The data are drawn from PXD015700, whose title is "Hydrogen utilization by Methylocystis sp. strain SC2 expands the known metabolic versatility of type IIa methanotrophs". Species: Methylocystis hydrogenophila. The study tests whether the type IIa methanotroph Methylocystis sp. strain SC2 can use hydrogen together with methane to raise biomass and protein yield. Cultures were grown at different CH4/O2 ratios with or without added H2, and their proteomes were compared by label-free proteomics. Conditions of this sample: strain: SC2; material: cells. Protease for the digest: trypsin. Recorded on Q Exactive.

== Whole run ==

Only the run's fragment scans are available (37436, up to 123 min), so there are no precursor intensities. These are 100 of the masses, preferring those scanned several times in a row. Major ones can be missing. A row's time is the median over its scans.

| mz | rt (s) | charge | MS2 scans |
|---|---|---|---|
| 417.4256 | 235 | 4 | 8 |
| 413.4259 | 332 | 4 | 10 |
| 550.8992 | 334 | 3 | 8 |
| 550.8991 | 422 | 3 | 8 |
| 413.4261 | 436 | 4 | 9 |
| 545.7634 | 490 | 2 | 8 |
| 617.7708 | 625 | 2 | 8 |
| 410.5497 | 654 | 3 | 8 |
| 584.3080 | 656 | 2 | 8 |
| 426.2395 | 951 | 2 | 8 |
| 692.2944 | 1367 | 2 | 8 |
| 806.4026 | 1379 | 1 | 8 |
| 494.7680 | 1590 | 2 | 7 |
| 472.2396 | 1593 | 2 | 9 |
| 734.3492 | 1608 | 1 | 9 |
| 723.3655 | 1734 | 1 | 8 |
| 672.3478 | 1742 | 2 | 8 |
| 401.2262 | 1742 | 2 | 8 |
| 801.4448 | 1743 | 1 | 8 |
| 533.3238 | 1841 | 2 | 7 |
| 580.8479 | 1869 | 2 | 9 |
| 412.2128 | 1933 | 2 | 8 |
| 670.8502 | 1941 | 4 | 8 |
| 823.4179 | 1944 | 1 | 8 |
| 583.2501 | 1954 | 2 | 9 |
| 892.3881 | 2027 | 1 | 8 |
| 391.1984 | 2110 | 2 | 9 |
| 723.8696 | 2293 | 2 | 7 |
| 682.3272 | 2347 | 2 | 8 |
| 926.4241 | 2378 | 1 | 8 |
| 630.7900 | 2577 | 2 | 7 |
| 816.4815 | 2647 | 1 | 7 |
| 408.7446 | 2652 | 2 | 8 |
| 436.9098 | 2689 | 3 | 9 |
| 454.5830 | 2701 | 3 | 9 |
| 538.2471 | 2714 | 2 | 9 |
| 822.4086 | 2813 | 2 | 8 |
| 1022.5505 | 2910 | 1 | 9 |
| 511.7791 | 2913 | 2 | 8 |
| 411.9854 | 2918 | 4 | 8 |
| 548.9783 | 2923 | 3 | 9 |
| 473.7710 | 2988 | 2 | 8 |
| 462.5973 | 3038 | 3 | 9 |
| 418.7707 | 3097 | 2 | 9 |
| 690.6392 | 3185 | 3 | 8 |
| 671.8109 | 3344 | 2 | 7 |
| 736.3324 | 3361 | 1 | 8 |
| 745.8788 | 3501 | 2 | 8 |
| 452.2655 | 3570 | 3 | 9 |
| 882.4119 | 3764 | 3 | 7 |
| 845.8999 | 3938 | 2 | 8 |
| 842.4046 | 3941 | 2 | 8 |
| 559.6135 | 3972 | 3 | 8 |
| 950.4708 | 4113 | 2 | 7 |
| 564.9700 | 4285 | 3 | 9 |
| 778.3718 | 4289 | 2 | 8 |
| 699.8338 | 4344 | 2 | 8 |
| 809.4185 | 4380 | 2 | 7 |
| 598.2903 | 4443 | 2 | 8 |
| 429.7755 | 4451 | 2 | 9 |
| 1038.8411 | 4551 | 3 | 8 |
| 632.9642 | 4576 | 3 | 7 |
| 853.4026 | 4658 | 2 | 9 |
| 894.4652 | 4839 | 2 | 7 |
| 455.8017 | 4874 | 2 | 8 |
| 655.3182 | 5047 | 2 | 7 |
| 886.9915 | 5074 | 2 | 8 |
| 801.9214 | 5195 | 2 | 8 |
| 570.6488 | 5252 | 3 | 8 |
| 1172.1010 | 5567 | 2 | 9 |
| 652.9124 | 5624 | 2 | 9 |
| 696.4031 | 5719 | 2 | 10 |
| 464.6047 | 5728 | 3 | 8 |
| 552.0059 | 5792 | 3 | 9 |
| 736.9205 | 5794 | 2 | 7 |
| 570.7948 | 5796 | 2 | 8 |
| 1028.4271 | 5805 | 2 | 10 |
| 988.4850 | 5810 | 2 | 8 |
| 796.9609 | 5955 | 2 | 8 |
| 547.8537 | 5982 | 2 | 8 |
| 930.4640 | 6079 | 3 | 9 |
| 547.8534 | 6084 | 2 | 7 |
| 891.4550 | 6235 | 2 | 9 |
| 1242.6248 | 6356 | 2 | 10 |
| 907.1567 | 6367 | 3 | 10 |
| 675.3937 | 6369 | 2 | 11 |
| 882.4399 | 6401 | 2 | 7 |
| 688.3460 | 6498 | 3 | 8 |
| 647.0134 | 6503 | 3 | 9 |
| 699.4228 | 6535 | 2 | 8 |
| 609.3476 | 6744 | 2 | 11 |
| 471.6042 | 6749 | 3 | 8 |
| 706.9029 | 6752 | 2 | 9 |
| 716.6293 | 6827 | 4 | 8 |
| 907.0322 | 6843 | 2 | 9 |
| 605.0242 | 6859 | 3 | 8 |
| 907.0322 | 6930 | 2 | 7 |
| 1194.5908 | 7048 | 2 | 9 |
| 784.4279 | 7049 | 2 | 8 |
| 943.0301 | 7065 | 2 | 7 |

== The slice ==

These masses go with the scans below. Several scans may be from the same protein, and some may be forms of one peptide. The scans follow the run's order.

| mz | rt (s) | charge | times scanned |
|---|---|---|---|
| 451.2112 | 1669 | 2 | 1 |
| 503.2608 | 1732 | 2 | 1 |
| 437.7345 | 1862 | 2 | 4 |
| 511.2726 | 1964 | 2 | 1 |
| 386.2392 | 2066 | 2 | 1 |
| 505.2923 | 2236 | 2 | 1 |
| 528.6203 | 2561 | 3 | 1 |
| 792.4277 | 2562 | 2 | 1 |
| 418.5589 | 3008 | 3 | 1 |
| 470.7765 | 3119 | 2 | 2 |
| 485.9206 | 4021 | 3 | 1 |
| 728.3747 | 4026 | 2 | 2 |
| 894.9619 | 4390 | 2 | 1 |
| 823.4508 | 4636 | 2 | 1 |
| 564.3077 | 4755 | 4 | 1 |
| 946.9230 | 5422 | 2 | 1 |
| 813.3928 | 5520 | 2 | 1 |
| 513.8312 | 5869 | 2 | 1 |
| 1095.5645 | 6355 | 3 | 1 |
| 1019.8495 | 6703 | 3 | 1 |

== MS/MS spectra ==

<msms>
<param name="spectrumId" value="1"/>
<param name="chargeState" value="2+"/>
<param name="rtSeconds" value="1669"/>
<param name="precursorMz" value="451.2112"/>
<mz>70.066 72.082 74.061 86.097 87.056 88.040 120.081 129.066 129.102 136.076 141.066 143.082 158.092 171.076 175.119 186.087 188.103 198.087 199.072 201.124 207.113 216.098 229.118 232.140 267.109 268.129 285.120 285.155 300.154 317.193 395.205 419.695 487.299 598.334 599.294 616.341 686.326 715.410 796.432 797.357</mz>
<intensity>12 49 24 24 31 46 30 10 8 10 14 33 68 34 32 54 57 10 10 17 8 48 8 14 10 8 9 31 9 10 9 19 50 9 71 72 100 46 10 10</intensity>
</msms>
Possible sequences:
- NTSFGYGR: very high
What each peak is: 175.119 y1, 232.140 y2, 395.205 y3, 599.294 y5, 300.154 y5(2+), 686.326 y6, 216.098 b2, 158.092 y1-17, 198.087 b2-18, 199.072 b2-17, 285.120 b3-18, 87.056 a1, 188.103 a2, 74.061 imm T, 120.081 imm F, 136.076 imm Y
Likely co-fragmented peptide: NAVEGIAAR (2+), giving 186.087 b2, 285.155 b3, 317.193 y3, 487.299 y5, 616.341 y6, 715.410 y7

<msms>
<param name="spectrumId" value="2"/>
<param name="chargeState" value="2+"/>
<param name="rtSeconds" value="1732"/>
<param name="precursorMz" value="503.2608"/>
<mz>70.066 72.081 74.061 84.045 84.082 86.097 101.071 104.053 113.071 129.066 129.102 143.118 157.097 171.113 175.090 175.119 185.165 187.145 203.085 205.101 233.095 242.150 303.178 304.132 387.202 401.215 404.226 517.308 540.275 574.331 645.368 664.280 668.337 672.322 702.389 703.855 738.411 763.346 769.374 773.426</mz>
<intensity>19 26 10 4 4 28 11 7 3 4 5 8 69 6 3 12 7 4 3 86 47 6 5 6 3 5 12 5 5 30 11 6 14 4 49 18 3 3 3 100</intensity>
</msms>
Possible sequences:
- TMAGAGITGAR: very high
What each peak is: 175.119 y1, 303.178 y3, 404.226 y4, 517.308 y5, 574.331 y6, 645.368 y7, 702.389 y8, 773.426 y9, 233.095 b2, 304.132 b3, 387.202 y4-17, 74.061 a1, 205.101 a2, 101.071 int. AG-28, 129.066 int. AG, 143.118 int. GI-28, 171.113 int. GI, 175.090 int. MA-28, 203.085 int. MA, 242.150 int. AGI, 86.097 imm L/I, 104.053 imm M

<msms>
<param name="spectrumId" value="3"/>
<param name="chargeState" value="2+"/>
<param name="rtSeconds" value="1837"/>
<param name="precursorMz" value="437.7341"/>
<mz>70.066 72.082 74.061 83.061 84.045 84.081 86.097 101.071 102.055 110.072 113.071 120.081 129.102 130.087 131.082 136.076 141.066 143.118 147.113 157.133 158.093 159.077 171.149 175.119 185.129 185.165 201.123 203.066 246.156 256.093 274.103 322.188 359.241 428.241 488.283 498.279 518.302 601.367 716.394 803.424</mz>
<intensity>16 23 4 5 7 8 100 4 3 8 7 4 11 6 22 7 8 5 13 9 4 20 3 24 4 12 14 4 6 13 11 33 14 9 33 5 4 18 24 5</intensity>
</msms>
Possible sequences:
- ASDIEIAR: very high
What each peak is: 175.119 y1, 246.156 y2, 359.241 y3, 488.283 y4, 601.367 y5, 716.394 y6, 803.424 y7, 159.077 b2, 274.103 b3, 158.093 y1-17, 141.066 b2-18, 256.093 b3-18, 131.082 a2, 157.133 int. IA-28, 185.129 int. IA, 203.066 int. SD, 84.045 imm E-18, 86.097 imm L/I, 102.055 imm E

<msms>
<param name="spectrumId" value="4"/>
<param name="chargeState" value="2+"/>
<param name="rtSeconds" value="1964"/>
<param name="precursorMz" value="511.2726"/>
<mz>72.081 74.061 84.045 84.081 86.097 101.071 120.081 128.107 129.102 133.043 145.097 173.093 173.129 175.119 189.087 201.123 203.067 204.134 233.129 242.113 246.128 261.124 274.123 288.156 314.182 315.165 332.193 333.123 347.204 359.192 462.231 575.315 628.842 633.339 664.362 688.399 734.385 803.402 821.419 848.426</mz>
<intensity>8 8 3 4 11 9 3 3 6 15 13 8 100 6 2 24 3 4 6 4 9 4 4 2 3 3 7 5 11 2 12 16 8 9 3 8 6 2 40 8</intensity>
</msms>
Possible sequences:
- TVSTGLMQGK: moderate
What each peak is: 204.134 y2, 332.193 y3, 633.339 y6, 734.385 y7, 821.419 y8, 201.123 b2, 288.156 b3, 129.102 y1-18, 314.182 y3-18, 315.165 y3-17, 803.402 y8-18, 74.061 a1, 173.129 a2, 189.087 int. ST, 359.192 int. STGL, 72.081 imm V, 84.045 imm Q-17, 84.081 imm K-17, 86.097 imm L/I, 101.071 imm Q

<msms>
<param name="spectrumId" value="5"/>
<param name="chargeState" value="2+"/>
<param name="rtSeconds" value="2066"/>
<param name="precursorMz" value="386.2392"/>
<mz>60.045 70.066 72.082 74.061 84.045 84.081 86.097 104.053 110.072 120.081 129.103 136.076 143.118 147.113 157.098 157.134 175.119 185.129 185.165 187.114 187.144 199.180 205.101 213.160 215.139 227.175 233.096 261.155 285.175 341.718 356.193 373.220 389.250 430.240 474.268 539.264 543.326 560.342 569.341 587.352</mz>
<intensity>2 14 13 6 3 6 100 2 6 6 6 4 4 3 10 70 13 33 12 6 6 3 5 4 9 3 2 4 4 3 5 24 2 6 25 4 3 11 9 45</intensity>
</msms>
Possible sequences:
- ALLTPTR: high
What each peak is: 175.119 y1, 373.220 y3, 474.268 y4, 587.352 y5, 185.129 b2, 356.193 y3-17, 569.341 y5-18, 285.175 y5-18(2+), 341.718 y6-18(2+), 157.134 a2, 187.144 int. LT-28, 199.180 int. LL-28, 215.139 int. LT, 227.175 int. LL, 70.066 imm P, 74.061 imm T, 86.097 imm L/I

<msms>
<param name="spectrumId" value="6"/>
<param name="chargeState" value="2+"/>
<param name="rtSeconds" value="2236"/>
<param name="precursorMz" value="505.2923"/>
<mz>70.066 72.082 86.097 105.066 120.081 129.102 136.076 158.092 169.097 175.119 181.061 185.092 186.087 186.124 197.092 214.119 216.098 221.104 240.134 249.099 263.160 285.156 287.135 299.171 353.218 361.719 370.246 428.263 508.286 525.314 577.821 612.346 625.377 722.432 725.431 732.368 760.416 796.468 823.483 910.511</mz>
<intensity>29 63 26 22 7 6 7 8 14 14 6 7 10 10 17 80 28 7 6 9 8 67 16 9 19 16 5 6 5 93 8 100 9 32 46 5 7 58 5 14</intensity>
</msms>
Possible sequences:
- VNALSPGPVR: moderate
- VNAISPGPVR: very low
Leucine and isoleucine cannot be told apart here.
What each peak is (best match): 175.119 y1, 428.263 y4, 525.314 y5, 263.160 y5(2+), 612.346 y6, 725.431 y7, 796.468 y8, 910.511 y9, 214.119 b2, 285.156 b3, 158.092 y1-17, 508.286 y5-17, 197.092 b2-17, 186.124 a2, 185.092 int. SP, 186.087 int. NA, 299.171 int. NAL, 70.066 imm P, 72.082 imm V, 86.097 imm L/I
Likely co-fragmented peptide: SQAAPSFTPPAKPGR (3+), giving 216.098 b2, 287.135 b3, 625.377 y6, 722.432 y7, 823.483 y8

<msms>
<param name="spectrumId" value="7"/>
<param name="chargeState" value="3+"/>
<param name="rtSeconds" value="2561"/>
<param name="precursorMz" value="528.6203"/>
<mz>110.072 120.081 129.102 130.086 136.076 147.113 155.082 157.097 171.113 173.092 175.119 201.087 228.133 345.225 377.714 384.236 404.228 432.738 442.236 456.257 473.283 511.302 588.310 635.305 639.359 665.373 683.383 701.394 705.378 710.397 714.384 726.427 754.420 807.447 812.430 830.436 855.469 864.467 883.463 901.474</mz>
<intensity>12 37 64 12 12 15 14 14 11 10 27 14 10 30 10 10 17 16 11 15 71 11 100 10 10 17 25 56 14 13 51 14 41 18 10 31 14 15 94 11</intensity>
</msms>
Possible sequences:
- GVARPTTAEIDQGLR: very high
What each peak is: 175.119 y1, 345.225 y3, 473.283 y4, 588.310 y5, 701.394 y6, 830.436 y7, 901.474 y8, 714.384 y13(2+), 157.097 b2, 228.133 b3, 384.236 b4, 683.383 b7, 754.420 b8, 377.714 b8(2+), 883.463 b9, 442.236 b9(2+), 705.378 b14(2+), 456.257 y4-17, 812.430 y7-18, 665.373 b7-18, 129.102 a2, 726.427 a8, 855.469 a9, 155.082 int. TA-18, 171.113 int. VA, 173.092 int. TA, 201.087 int. AE
Likely co-fragmented peptide: QAVQM(ox)FGPAQHGVAK (3+), giving 147.113 y1, 511.302 y5, 639.359 y6, 710.397 y7, 807.447 y8, 864.467 y9

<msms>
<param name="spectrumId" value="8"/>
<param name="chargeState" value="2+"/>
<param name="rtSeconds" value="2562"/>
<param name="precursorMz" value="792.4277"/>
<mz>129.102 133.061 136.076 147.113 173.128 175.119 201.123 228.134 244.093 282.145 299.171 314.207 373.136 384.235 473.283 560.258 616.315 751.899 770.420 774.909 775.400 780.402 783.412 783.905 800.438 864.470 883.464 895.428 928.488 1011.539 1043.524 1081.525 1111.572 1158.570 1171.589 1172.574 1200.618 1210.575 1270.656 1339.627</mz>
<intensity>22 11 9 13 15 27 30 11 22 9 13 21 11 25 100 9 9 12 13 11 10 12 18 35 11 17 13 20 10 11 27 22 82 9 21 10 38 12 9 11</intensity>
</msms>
Same neutral mass as scan 7, at another charge and at about the same time. Shared peaks include that scan's b3, b4, b9, y1 and y4.
Possible sequences:
- GVARPTTAEIDQGLR: high
What each peak is: 175.119 y1, 473.283 y4, 1200.618 y11, 228.134 b3, 384.235 b4, 883.464 b9, 1111.572 b11, 129.102 a2, 244.093 int. DQ, 299.171 int. QGL

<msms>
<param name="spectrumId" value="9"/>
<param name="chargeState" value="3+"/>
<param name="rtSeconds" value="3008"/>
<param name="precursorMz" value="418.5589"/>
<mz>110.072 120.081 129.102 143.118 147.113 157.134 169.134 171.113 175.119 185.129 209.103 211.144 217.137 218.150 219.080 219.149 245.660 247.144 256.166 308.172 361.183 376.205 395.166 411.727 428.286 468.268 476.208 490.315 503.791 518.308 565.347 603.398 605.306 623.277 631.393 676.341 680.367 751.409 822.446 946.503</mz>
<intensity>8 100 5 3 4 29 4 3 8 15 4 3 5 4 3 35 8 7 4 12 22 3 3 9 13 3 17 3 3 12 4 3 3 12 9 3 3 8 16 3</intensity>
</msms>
Possible sequences:
- VAHPLLFDGER: very high
What each peak is: 175.119 y1, 361.183 y3, 476.208 y4, 623.277 y5, 946.503 y8, 171.113 b2, 308.172 b3, 518.308 b5, 631.393 b6, 143.118 a2, 490.315 a5, 603.398 a6, 209.103 int. AH, 211.144 int. PL, 110.072 imm H, 120.081 imm F
Likely co-fragmented peptide: FVALAADHPLAK (3+), giving 147.113 y1, 218.150 y2, 247.144 b2, 428.286 y4, 565.347 y5, 680.367 y6, 751.409 y7, 822.446 y8

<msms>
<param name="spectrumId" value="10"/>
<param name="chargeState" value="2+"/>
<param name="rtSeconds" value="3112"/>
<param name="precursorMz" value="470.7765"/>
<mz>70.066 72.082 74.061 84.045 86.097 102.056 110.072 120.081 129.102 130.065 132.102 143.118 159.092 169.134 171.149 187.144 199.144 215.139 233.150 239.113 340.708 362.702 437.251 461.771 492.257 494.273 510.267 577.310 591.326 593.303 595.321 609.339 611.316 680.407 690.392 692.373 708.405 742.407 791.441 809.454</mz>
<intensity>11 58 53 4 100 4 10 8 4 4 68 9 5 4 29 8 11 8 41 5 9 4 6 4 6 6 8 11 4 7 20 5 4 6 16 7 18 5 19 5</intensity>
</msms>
Possible sequences:
- VVTHGTLTL: very high
What each peak is: 132.102 y1, 233.150 y2, 742.407 y7, 199.144 b2, 437.251 b4, 494.273 b5, 595.321 b6, 708.405 b7, 809.454 b8, 215.139 y2-18, 362.702 y7-18(2+), 577.310 b6-18, 690.392 b7-18, 791.441 b8-18, 171.149 a2, 680.407 a7, 461.771 parent-18(2+), 239.113 int. TH, 72.082 imm V, 74.061 imm T, 86.097 imm L/I, 110.072 imm H

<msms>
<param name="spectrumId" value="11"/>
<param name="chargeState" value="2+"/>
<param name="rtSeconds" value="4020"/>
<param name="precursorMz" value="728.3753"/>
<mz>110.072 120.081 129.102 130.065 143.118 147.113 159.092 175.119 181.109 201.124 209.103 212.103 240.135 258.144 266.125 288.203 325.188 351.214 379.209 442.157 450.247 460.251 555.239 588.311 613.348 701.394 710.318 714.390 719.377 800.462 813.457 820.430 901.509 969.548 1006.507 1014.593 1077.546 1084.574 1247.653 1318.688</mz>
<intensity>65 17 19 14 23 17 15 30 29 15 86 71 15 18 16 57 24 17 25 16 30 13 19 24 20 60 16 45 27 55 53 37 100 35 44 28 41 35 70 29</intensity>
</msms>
Possible sequences:
- HAGLAWSATAPFAR: very high
What each peak is: 175.119 y1, 820.430 y8, 1006.507 y9, 1077.546 y10, 1247.653 y12, 1318.688 y13, 209.103 b2, 266.125 b3, 379.209 b4, 450.247 b5, 181.109 a2, 351.214 a4, 719.377 parent-18(2+), 110.072 imm H, 120.081 imm F, 159.092 imm W

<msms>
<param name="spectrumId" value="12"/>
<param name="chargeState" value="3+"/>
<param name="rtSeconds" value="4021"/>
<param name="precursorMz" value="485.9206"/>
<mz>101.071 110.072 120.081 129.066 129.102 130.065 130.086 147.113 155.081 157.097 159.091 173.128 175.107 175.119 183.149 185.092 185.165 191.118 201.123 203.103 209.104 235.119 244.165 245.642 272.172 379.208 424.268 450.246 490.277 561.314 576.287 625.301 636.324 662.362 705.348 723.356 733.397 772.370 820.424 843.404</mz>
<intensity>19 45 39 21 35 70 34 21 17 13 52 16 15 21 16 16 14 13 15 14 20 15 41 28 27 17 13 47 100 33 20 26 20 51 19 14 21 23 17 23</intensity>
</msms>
Same neutral mass as scan 11, at another charge and at about the same time. Shared peaks include scan 11's b2, b4, b5, y1 and y8.
Possible sequences:
- HAGLAWSATAPFAR: very high
What each peak is: 175.119 y1, 490.277 y4, 245.642 y4(2+), 561.314 y5, 662.362 y6, 733.397 y7, 820.424 y8, 209.104 b2, 379.208 b4, 450.246 b5, 636.324 b6, 723.356 b7, 705.348 b7-18, 101.071 int. AG-28, 129.066 int. AG, 110.072 imm H, 120.081 imm F, 159.091 imm W

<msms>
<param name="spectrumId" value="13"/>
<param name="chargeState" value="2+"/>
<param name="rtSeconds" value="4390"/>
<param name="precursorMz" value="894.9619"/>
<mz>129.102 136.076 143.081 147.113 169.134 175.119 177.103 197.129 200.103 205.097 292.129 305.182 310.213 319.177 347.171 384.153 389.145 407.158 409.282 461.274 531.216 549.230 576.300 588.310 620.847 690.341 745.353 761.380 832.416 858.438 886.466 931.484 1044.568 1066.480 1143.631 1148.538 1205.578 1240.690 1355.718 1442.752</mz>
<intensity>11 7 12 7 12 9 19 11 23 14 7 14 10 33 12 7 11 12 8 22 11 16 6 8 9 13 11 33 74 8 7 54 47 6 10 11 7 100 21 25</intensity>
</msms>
Possible sequences:
- AAGFSDPVLVAANDGVGTK: very high
What each peak is: 147.113 y1, 305.182 y3, 461.274 y5, 576.300 y6, 690.341 y7, 761.380 y8, 832.416 y9, 931.484 y10, 1044.568 y11, 1143.631 y12, 1240.690 y13, 620.847 y13(2+), 1355.718 y14, 1442.752 y15, 143.081 b2, 200.103 b3, 347.171 b4, 549.230 b6, 745.353 b8, 858.438 b9, 129.102 y1-18, 531.216 b6-18, 319.177 a4, 169.134 int. PV-28, 177.103 int. GF-28, 197.129 int. PV, 205.097 int. GF, 292.129 int. GFS, 310.213 int. PVL, 407.158 int. GFSD, 409.282 int. PVLV

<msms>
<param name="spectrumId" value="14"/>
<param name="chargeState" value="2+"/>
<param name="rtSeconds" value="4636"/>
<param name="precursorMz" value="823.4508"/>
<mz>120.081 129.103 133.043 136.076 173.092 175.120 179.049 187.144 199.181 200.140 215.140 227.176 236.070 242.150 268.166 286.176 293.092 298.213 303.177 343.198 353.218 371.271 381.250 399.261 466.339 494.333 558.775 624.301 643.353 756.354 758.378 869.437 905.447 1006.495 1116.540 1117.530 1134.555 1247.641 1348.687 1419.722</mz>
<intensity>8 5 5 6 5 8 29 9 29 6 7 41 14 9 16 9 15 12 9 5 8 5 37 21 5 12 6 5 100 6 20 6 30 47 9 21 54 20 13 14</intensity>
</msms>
Possible sequences:
- ILATIQTFDPSGVGAR: very high
What each peak is: 175.120 y1, 303.177 y3, 643.353 y7, 758.378 y8, 905.447 y9, 1006.495 y10, 1134.555 y11, 1247.641 y12, 1348.687 y13, 1419.722 y14, 227.176 b2, 298.213 b3, 399.261 b4, 1116.540 y11-18, 1117.530 y11-17, 558.775 y11-18(2+), 381.250 b4-18, 494.333 b5-18, 199.181 a2, 173.092 int. AT, 187.144 int. TI-28, 215.140 int. TI, 242.150 int. IQ, 268.166 int. LAT-18, 286.176 int. LAT, 343.198 int. TIQ, 120.081 imm F

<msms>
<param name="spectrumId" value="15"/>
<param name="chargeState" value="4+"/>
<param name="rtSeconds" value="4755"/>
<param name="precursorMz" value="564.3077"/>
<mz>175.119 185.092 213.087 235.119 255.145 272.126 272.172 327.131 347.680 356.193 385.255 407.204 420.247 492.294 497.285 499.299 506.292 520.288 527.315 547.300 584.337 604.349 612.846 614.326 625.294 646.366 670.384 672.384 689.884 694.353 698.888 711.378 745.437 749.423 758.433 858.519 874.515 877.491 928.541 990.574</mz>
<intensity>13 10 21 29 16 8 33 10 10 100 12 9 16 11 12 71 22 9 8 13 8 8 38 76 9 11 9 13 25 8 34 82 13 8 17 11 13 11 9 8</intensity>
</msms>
Possible sequences:
- ATPHIVALAHITGGGFPDNLPR: very high
What each peak is: 175.119 y1, 272.172 y2, 385.255 y3, 499.299 y4, 614.326 y5, 711.378 y6, 356.193 y6(2+), 407.204 b4, 520.288 b5, 874.515 b9, 506.292 b10(2+), 670.384 b14(2+), 698.888 b15(2+), 255.145 y2-17, 694.353 y6-17, 347.680 y6-17(2+), 672.384 b7-18, 497.285 b10-18(2+), 604.349 b12-18(2+), 689.884 b15-18(2+), 492.294 a5, 185.092 int. PD-28, 213.087 int. PD, 235.119 int. PH, 327.131 int. PDN

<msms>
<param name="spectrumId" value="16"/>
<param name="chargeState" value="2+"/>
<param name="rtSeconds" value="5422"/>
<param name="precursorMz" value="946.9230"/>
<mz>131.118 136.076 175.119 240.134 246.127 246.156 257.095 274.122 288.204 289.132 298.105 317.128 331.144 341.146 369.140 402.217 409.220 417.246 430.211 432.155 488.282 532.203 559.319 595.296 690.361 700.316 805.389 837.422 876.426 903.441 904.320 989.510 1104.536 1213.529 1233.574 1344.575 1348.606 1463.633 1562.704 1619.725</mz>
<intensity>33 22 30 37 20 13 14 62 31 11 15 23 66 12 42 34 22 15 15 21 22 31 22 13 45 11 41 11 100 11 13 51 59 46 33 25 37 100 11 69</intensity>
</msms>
Possible sequences:
- LC(cam)GVDDEDIADMAAELR: very high
What each peak is: 175.119 y1, 288.204 y2, 417.246 y3, 488.282 y4, 559.319 y5, 690.361 y6, 805.389 y7, 876.426 y8, 989.510 y9, 1104.536 y10, 1233.574 y11, 1348.606 y12, 1463.633 y13, 1562.704 y14, 1619.725 y15, 274.122 b2, 331.144 b3, 430.211 b4, 246.127 a2, 402.217 a4, 317.128 int. C(cam)GV, 432.155 int. C(cam)GVD

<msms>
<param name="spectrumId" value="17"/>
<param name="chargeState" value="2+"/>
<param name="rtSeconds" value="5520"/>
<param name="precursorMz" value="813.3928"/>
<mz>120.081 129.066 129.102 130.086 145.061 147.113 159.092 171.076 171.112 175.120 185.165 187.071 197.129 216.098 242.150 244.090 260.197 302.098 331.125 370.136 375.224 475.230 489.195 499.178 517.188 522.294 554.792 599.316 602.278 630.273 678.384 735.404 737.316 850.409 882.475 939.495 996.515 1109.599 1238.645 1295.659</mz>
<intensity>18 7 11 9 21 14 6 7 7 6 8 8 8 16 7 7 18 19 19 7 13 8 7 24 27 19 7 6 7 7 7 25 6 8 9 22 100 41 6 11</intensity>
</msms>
Possible sequences:
- SGADGEIGGFGGVFDLK: very high
What each peak is: 147.113 y1, 260.197 y2, 375.224 y3, 522.294 y4, 678.384 y6, 735.404 y7, 882.475 y8, 939.495 y9, 996.515 y10, 1109.599 y11, 1238.645 y12, 1295.659 y13, 145.061 b2, 216.098 b3, 331.125 b4, 517.188 b6, 630.273 b7, 129.102 y1-18, 130.086 y1-17, 370.136 b5-18, 499.178 b6-18, 489.195 a6, 602.278 a7, 129.066 int. GA, 171.112 int. IG, 187.071 int. AD, 302.098 int. DGE, 120.081 imm F

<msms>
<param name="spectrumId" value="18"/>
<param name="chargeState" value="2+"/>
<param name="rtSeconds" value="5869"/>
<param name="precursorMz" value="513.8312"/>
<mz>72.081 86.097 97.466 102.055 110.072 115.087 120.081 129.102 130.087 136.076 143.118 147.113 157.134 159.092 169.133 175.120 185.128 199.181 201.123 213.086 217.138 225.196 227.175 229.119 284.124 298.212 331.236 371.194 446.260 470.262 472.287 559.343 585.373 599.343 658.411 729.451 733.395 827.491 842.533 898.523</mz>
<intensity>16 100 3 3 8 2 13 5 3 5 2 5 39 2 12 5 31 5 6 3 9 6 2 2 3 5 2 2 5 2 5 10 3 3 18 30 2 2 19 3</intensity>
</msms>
Possible sequences:
- ALIAVLDALK: very high
What each peak is: 147.113 y1, 331.236 y3, 446.260 y4, 559.343 y5, 658.411 y6, 729.451 y7, 842.533 y8, 185.128 b2, 298.212 b3, 129.102 y1-18, 130.087 y1-17, 157.134 a2, 199.181 int. LI-28, 201.123 int. LD-28, 227.175 int. LI, 229.119 int. LD, 72.081 imm V, 86.097 imm L/I

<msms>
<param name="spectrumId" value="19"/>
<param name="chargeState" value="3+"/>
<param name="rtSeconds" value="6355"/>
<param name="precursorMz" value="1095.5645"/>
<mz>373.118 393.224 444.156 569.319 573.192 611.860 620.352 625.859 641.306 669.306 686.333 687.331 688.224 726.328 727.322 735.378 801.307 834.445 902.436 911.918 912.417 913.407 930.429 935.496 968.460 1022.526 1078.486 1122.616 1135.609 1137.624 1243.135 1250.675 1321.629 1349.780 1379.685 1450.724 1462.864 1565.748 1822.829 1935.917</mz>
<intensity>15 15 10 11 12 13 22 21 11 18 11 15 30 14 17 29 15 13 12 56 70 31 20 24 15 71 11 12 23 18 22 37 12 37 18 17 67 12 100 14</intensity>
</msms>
Possible sequences:
- VKPLAQELGSNLVLPC(cam)DAEDISTVDQVFAR: high
What each peak is: 393.224 y3, 620.352 y5, 735.378 y6, 834.445 y7, 935.496 y8, 1022.526 y9, 1135.609 y10, 1379.685 y12, 1450.724 y13, 1565.748 y14, 1822.829 y16, 911.918 y16(2+), 1935.917 y17, 968.460 y17(2+), 1137.624 b11, 569.319 b11(2+), 625.859 b12(2+), 1349.780 b13, 1462.864 b14, 373.118 int. PC(cam)D, 444.156 int. PC(cam)DA, 688.224 int. PC(cam)DAED, 912.417 y16(2+) isotope

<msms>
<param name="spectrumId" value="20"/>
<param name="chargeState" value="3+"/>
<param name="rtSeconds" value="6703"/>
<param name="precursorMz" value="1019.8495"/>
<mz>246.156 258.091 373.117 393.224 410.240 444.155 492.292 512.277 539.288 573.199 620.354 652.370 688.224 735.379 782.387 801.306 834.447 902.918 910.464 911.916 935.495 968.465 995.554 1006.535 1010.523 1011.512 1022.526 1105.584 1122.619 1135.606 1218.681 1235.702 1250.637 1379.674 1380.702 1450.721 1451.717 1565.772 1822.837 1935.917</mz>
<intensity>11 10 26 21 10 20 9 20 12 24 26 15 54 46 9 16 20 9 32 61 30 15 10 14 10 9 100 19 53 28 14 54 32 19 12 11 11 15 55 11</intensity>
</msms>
Compared with scan 19, the neutral mass is about 227.14 Da lighter. Shared peaks include scan 19's y9, y10, y12, y13, y16, y16(2+), y17 and y17(2+). Moved by the same mass: scan 19's b11 to 910.464 (b9 here), b13 to 1122.619 (b11 here), b14 to 1235.702 (b12 here).
Possible sequences:
- PLAQELGSNLVLPC(cam)DAEDISTVDQVFAR: high
What each peak is: 246.156 y2, 393.224 y3, 492.292 y4, 620.354 y5, 735.379 y6, 834.447 y7, 935.495 y8, 1022.526 y9, 1135.606 y10, 1250.637 y11, 1379.674 y12, 1450.721 y13, 1822.837 y16, 911.916 y16(2+), 1935.917 y17, 968.465 y17(2+), 410.240 b4, 539.288 b5, 652.370 b6, 910.464 b9, 1122.619 b11, 1235.702 b12, 902.918 y16-18(2+), 1006.535 b10-17, 1105.584 b11-17, 1218.681 b12-17, 258.091 int. PC(cam), 373.117 int. PC(cam)D, 444.155 int. PC(cam)DA, 573.199 int. PC(cam)DAE, 688.224 int. PC(cam)DAED, 1451.717 y13 isotope

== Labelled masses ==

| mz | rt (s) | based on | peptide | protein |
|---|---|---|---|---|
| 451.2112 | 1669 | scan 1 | NTSFGYGR | Bax inhibitor-1/YccA family protein (A0ABX6EFL5) |
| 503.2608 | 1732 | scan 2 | TMAGAGITGAR | fabI |
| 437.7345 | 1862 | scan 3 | ASDIEIAR | rpoN |
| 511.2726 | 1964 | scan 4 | TVSTGLMQGK (uncertain) | fabI, if the peptide is right |
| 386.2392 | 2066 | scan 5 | ALLTPTR | purM |
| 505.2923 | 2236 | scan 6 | VNALSPGPVR (I or L uncertain) | fabI |
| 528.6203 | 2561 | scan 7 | GVARPTTAEIDQGLR | Bax inhibitor-1/YccA family protein (A0ABX6EFL5) |
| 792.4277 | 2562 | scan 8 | GVARPTTAEIDQGLR | Bax inhibitor-1/YccA family protein (A0ABX6EFL5) |
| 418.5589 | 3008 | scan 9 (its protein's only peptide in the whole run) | VAHPLLFDGER | Patatin-like phospholipase family protein (A0ABX6EI17) (rests on one peptide) |
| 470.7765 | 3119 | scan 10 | VVTHGTLTL | purM |
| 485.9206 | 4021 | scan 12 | HAGLAWSATAPFAR | purM |
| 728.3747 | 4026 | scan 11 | HAGLAWSATAPFAR | purM |
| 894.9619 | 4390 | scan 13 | AAGFSDPVLVAANDGVGTK | purM |
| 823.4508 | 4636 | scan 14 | ILATIQTFDPSGVGAR | rpoN |
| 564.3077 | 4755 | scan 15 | ATPHIVALAHITGGGFPDNLPR | purM |
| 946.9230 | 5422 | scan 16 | LC(cam)GVDDEDIADMAAELR | rpoN |
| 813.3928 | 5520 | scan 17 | SGADGEIGGFGGVFDLK | purM |
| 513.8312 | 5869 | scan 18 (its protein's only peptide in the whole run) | ALIAVLDALK | Type II toxin-antitoxin system HicB family antitoxin (A0ABX6EJ62) (rests on one peptide) |
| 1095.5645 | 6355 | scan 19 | VKPLAQELGSNLVLPC(cam)DAEDISTVDQVFAR | fabI |
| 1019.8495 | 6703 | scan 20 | PLAQELGSNLVLPC(cam)DAEDISTVDQVFAR | fabI |

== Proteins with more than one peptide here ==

- Scans 1, 7 and 8: 2 peptides of Bax inhibitor-1/YccA family protein (F7D13_04885, A0ABX6EFL5, Methylocystis rosea). These scans cover residues 7-29 of its 255 residues.
- Scans 2, 6, 19 and 20: 4 peptides of Enoyl-[acyl-carrier-protein] reductase [NADH] (fabI, A0ABX6EI86, Methylocystis rosea). These scans cover residues 52-81 and 187-207 of its 269 residues. Scan 4 may belong here too.
- Scans 3, 14 and 16: 3 peptides of RNA polymerase sigma-54 factor (rpoN, A0ABX6EIQ9, Methylocystis rosea). These scans cover residues 214-229, 270-286 and 483-490 of its 521 residues.
- Scans 5, 10, 11, 12, 13, 15 and 17: 6 peptides of Phosphoribosylformylglycinamidine cyclo-ligase (purM, A0A3G8M975, Methylocystis rosea). These scans cover residues 87-122, 254-267, 274-280, 292-313 and 395-403 of its 403 residues.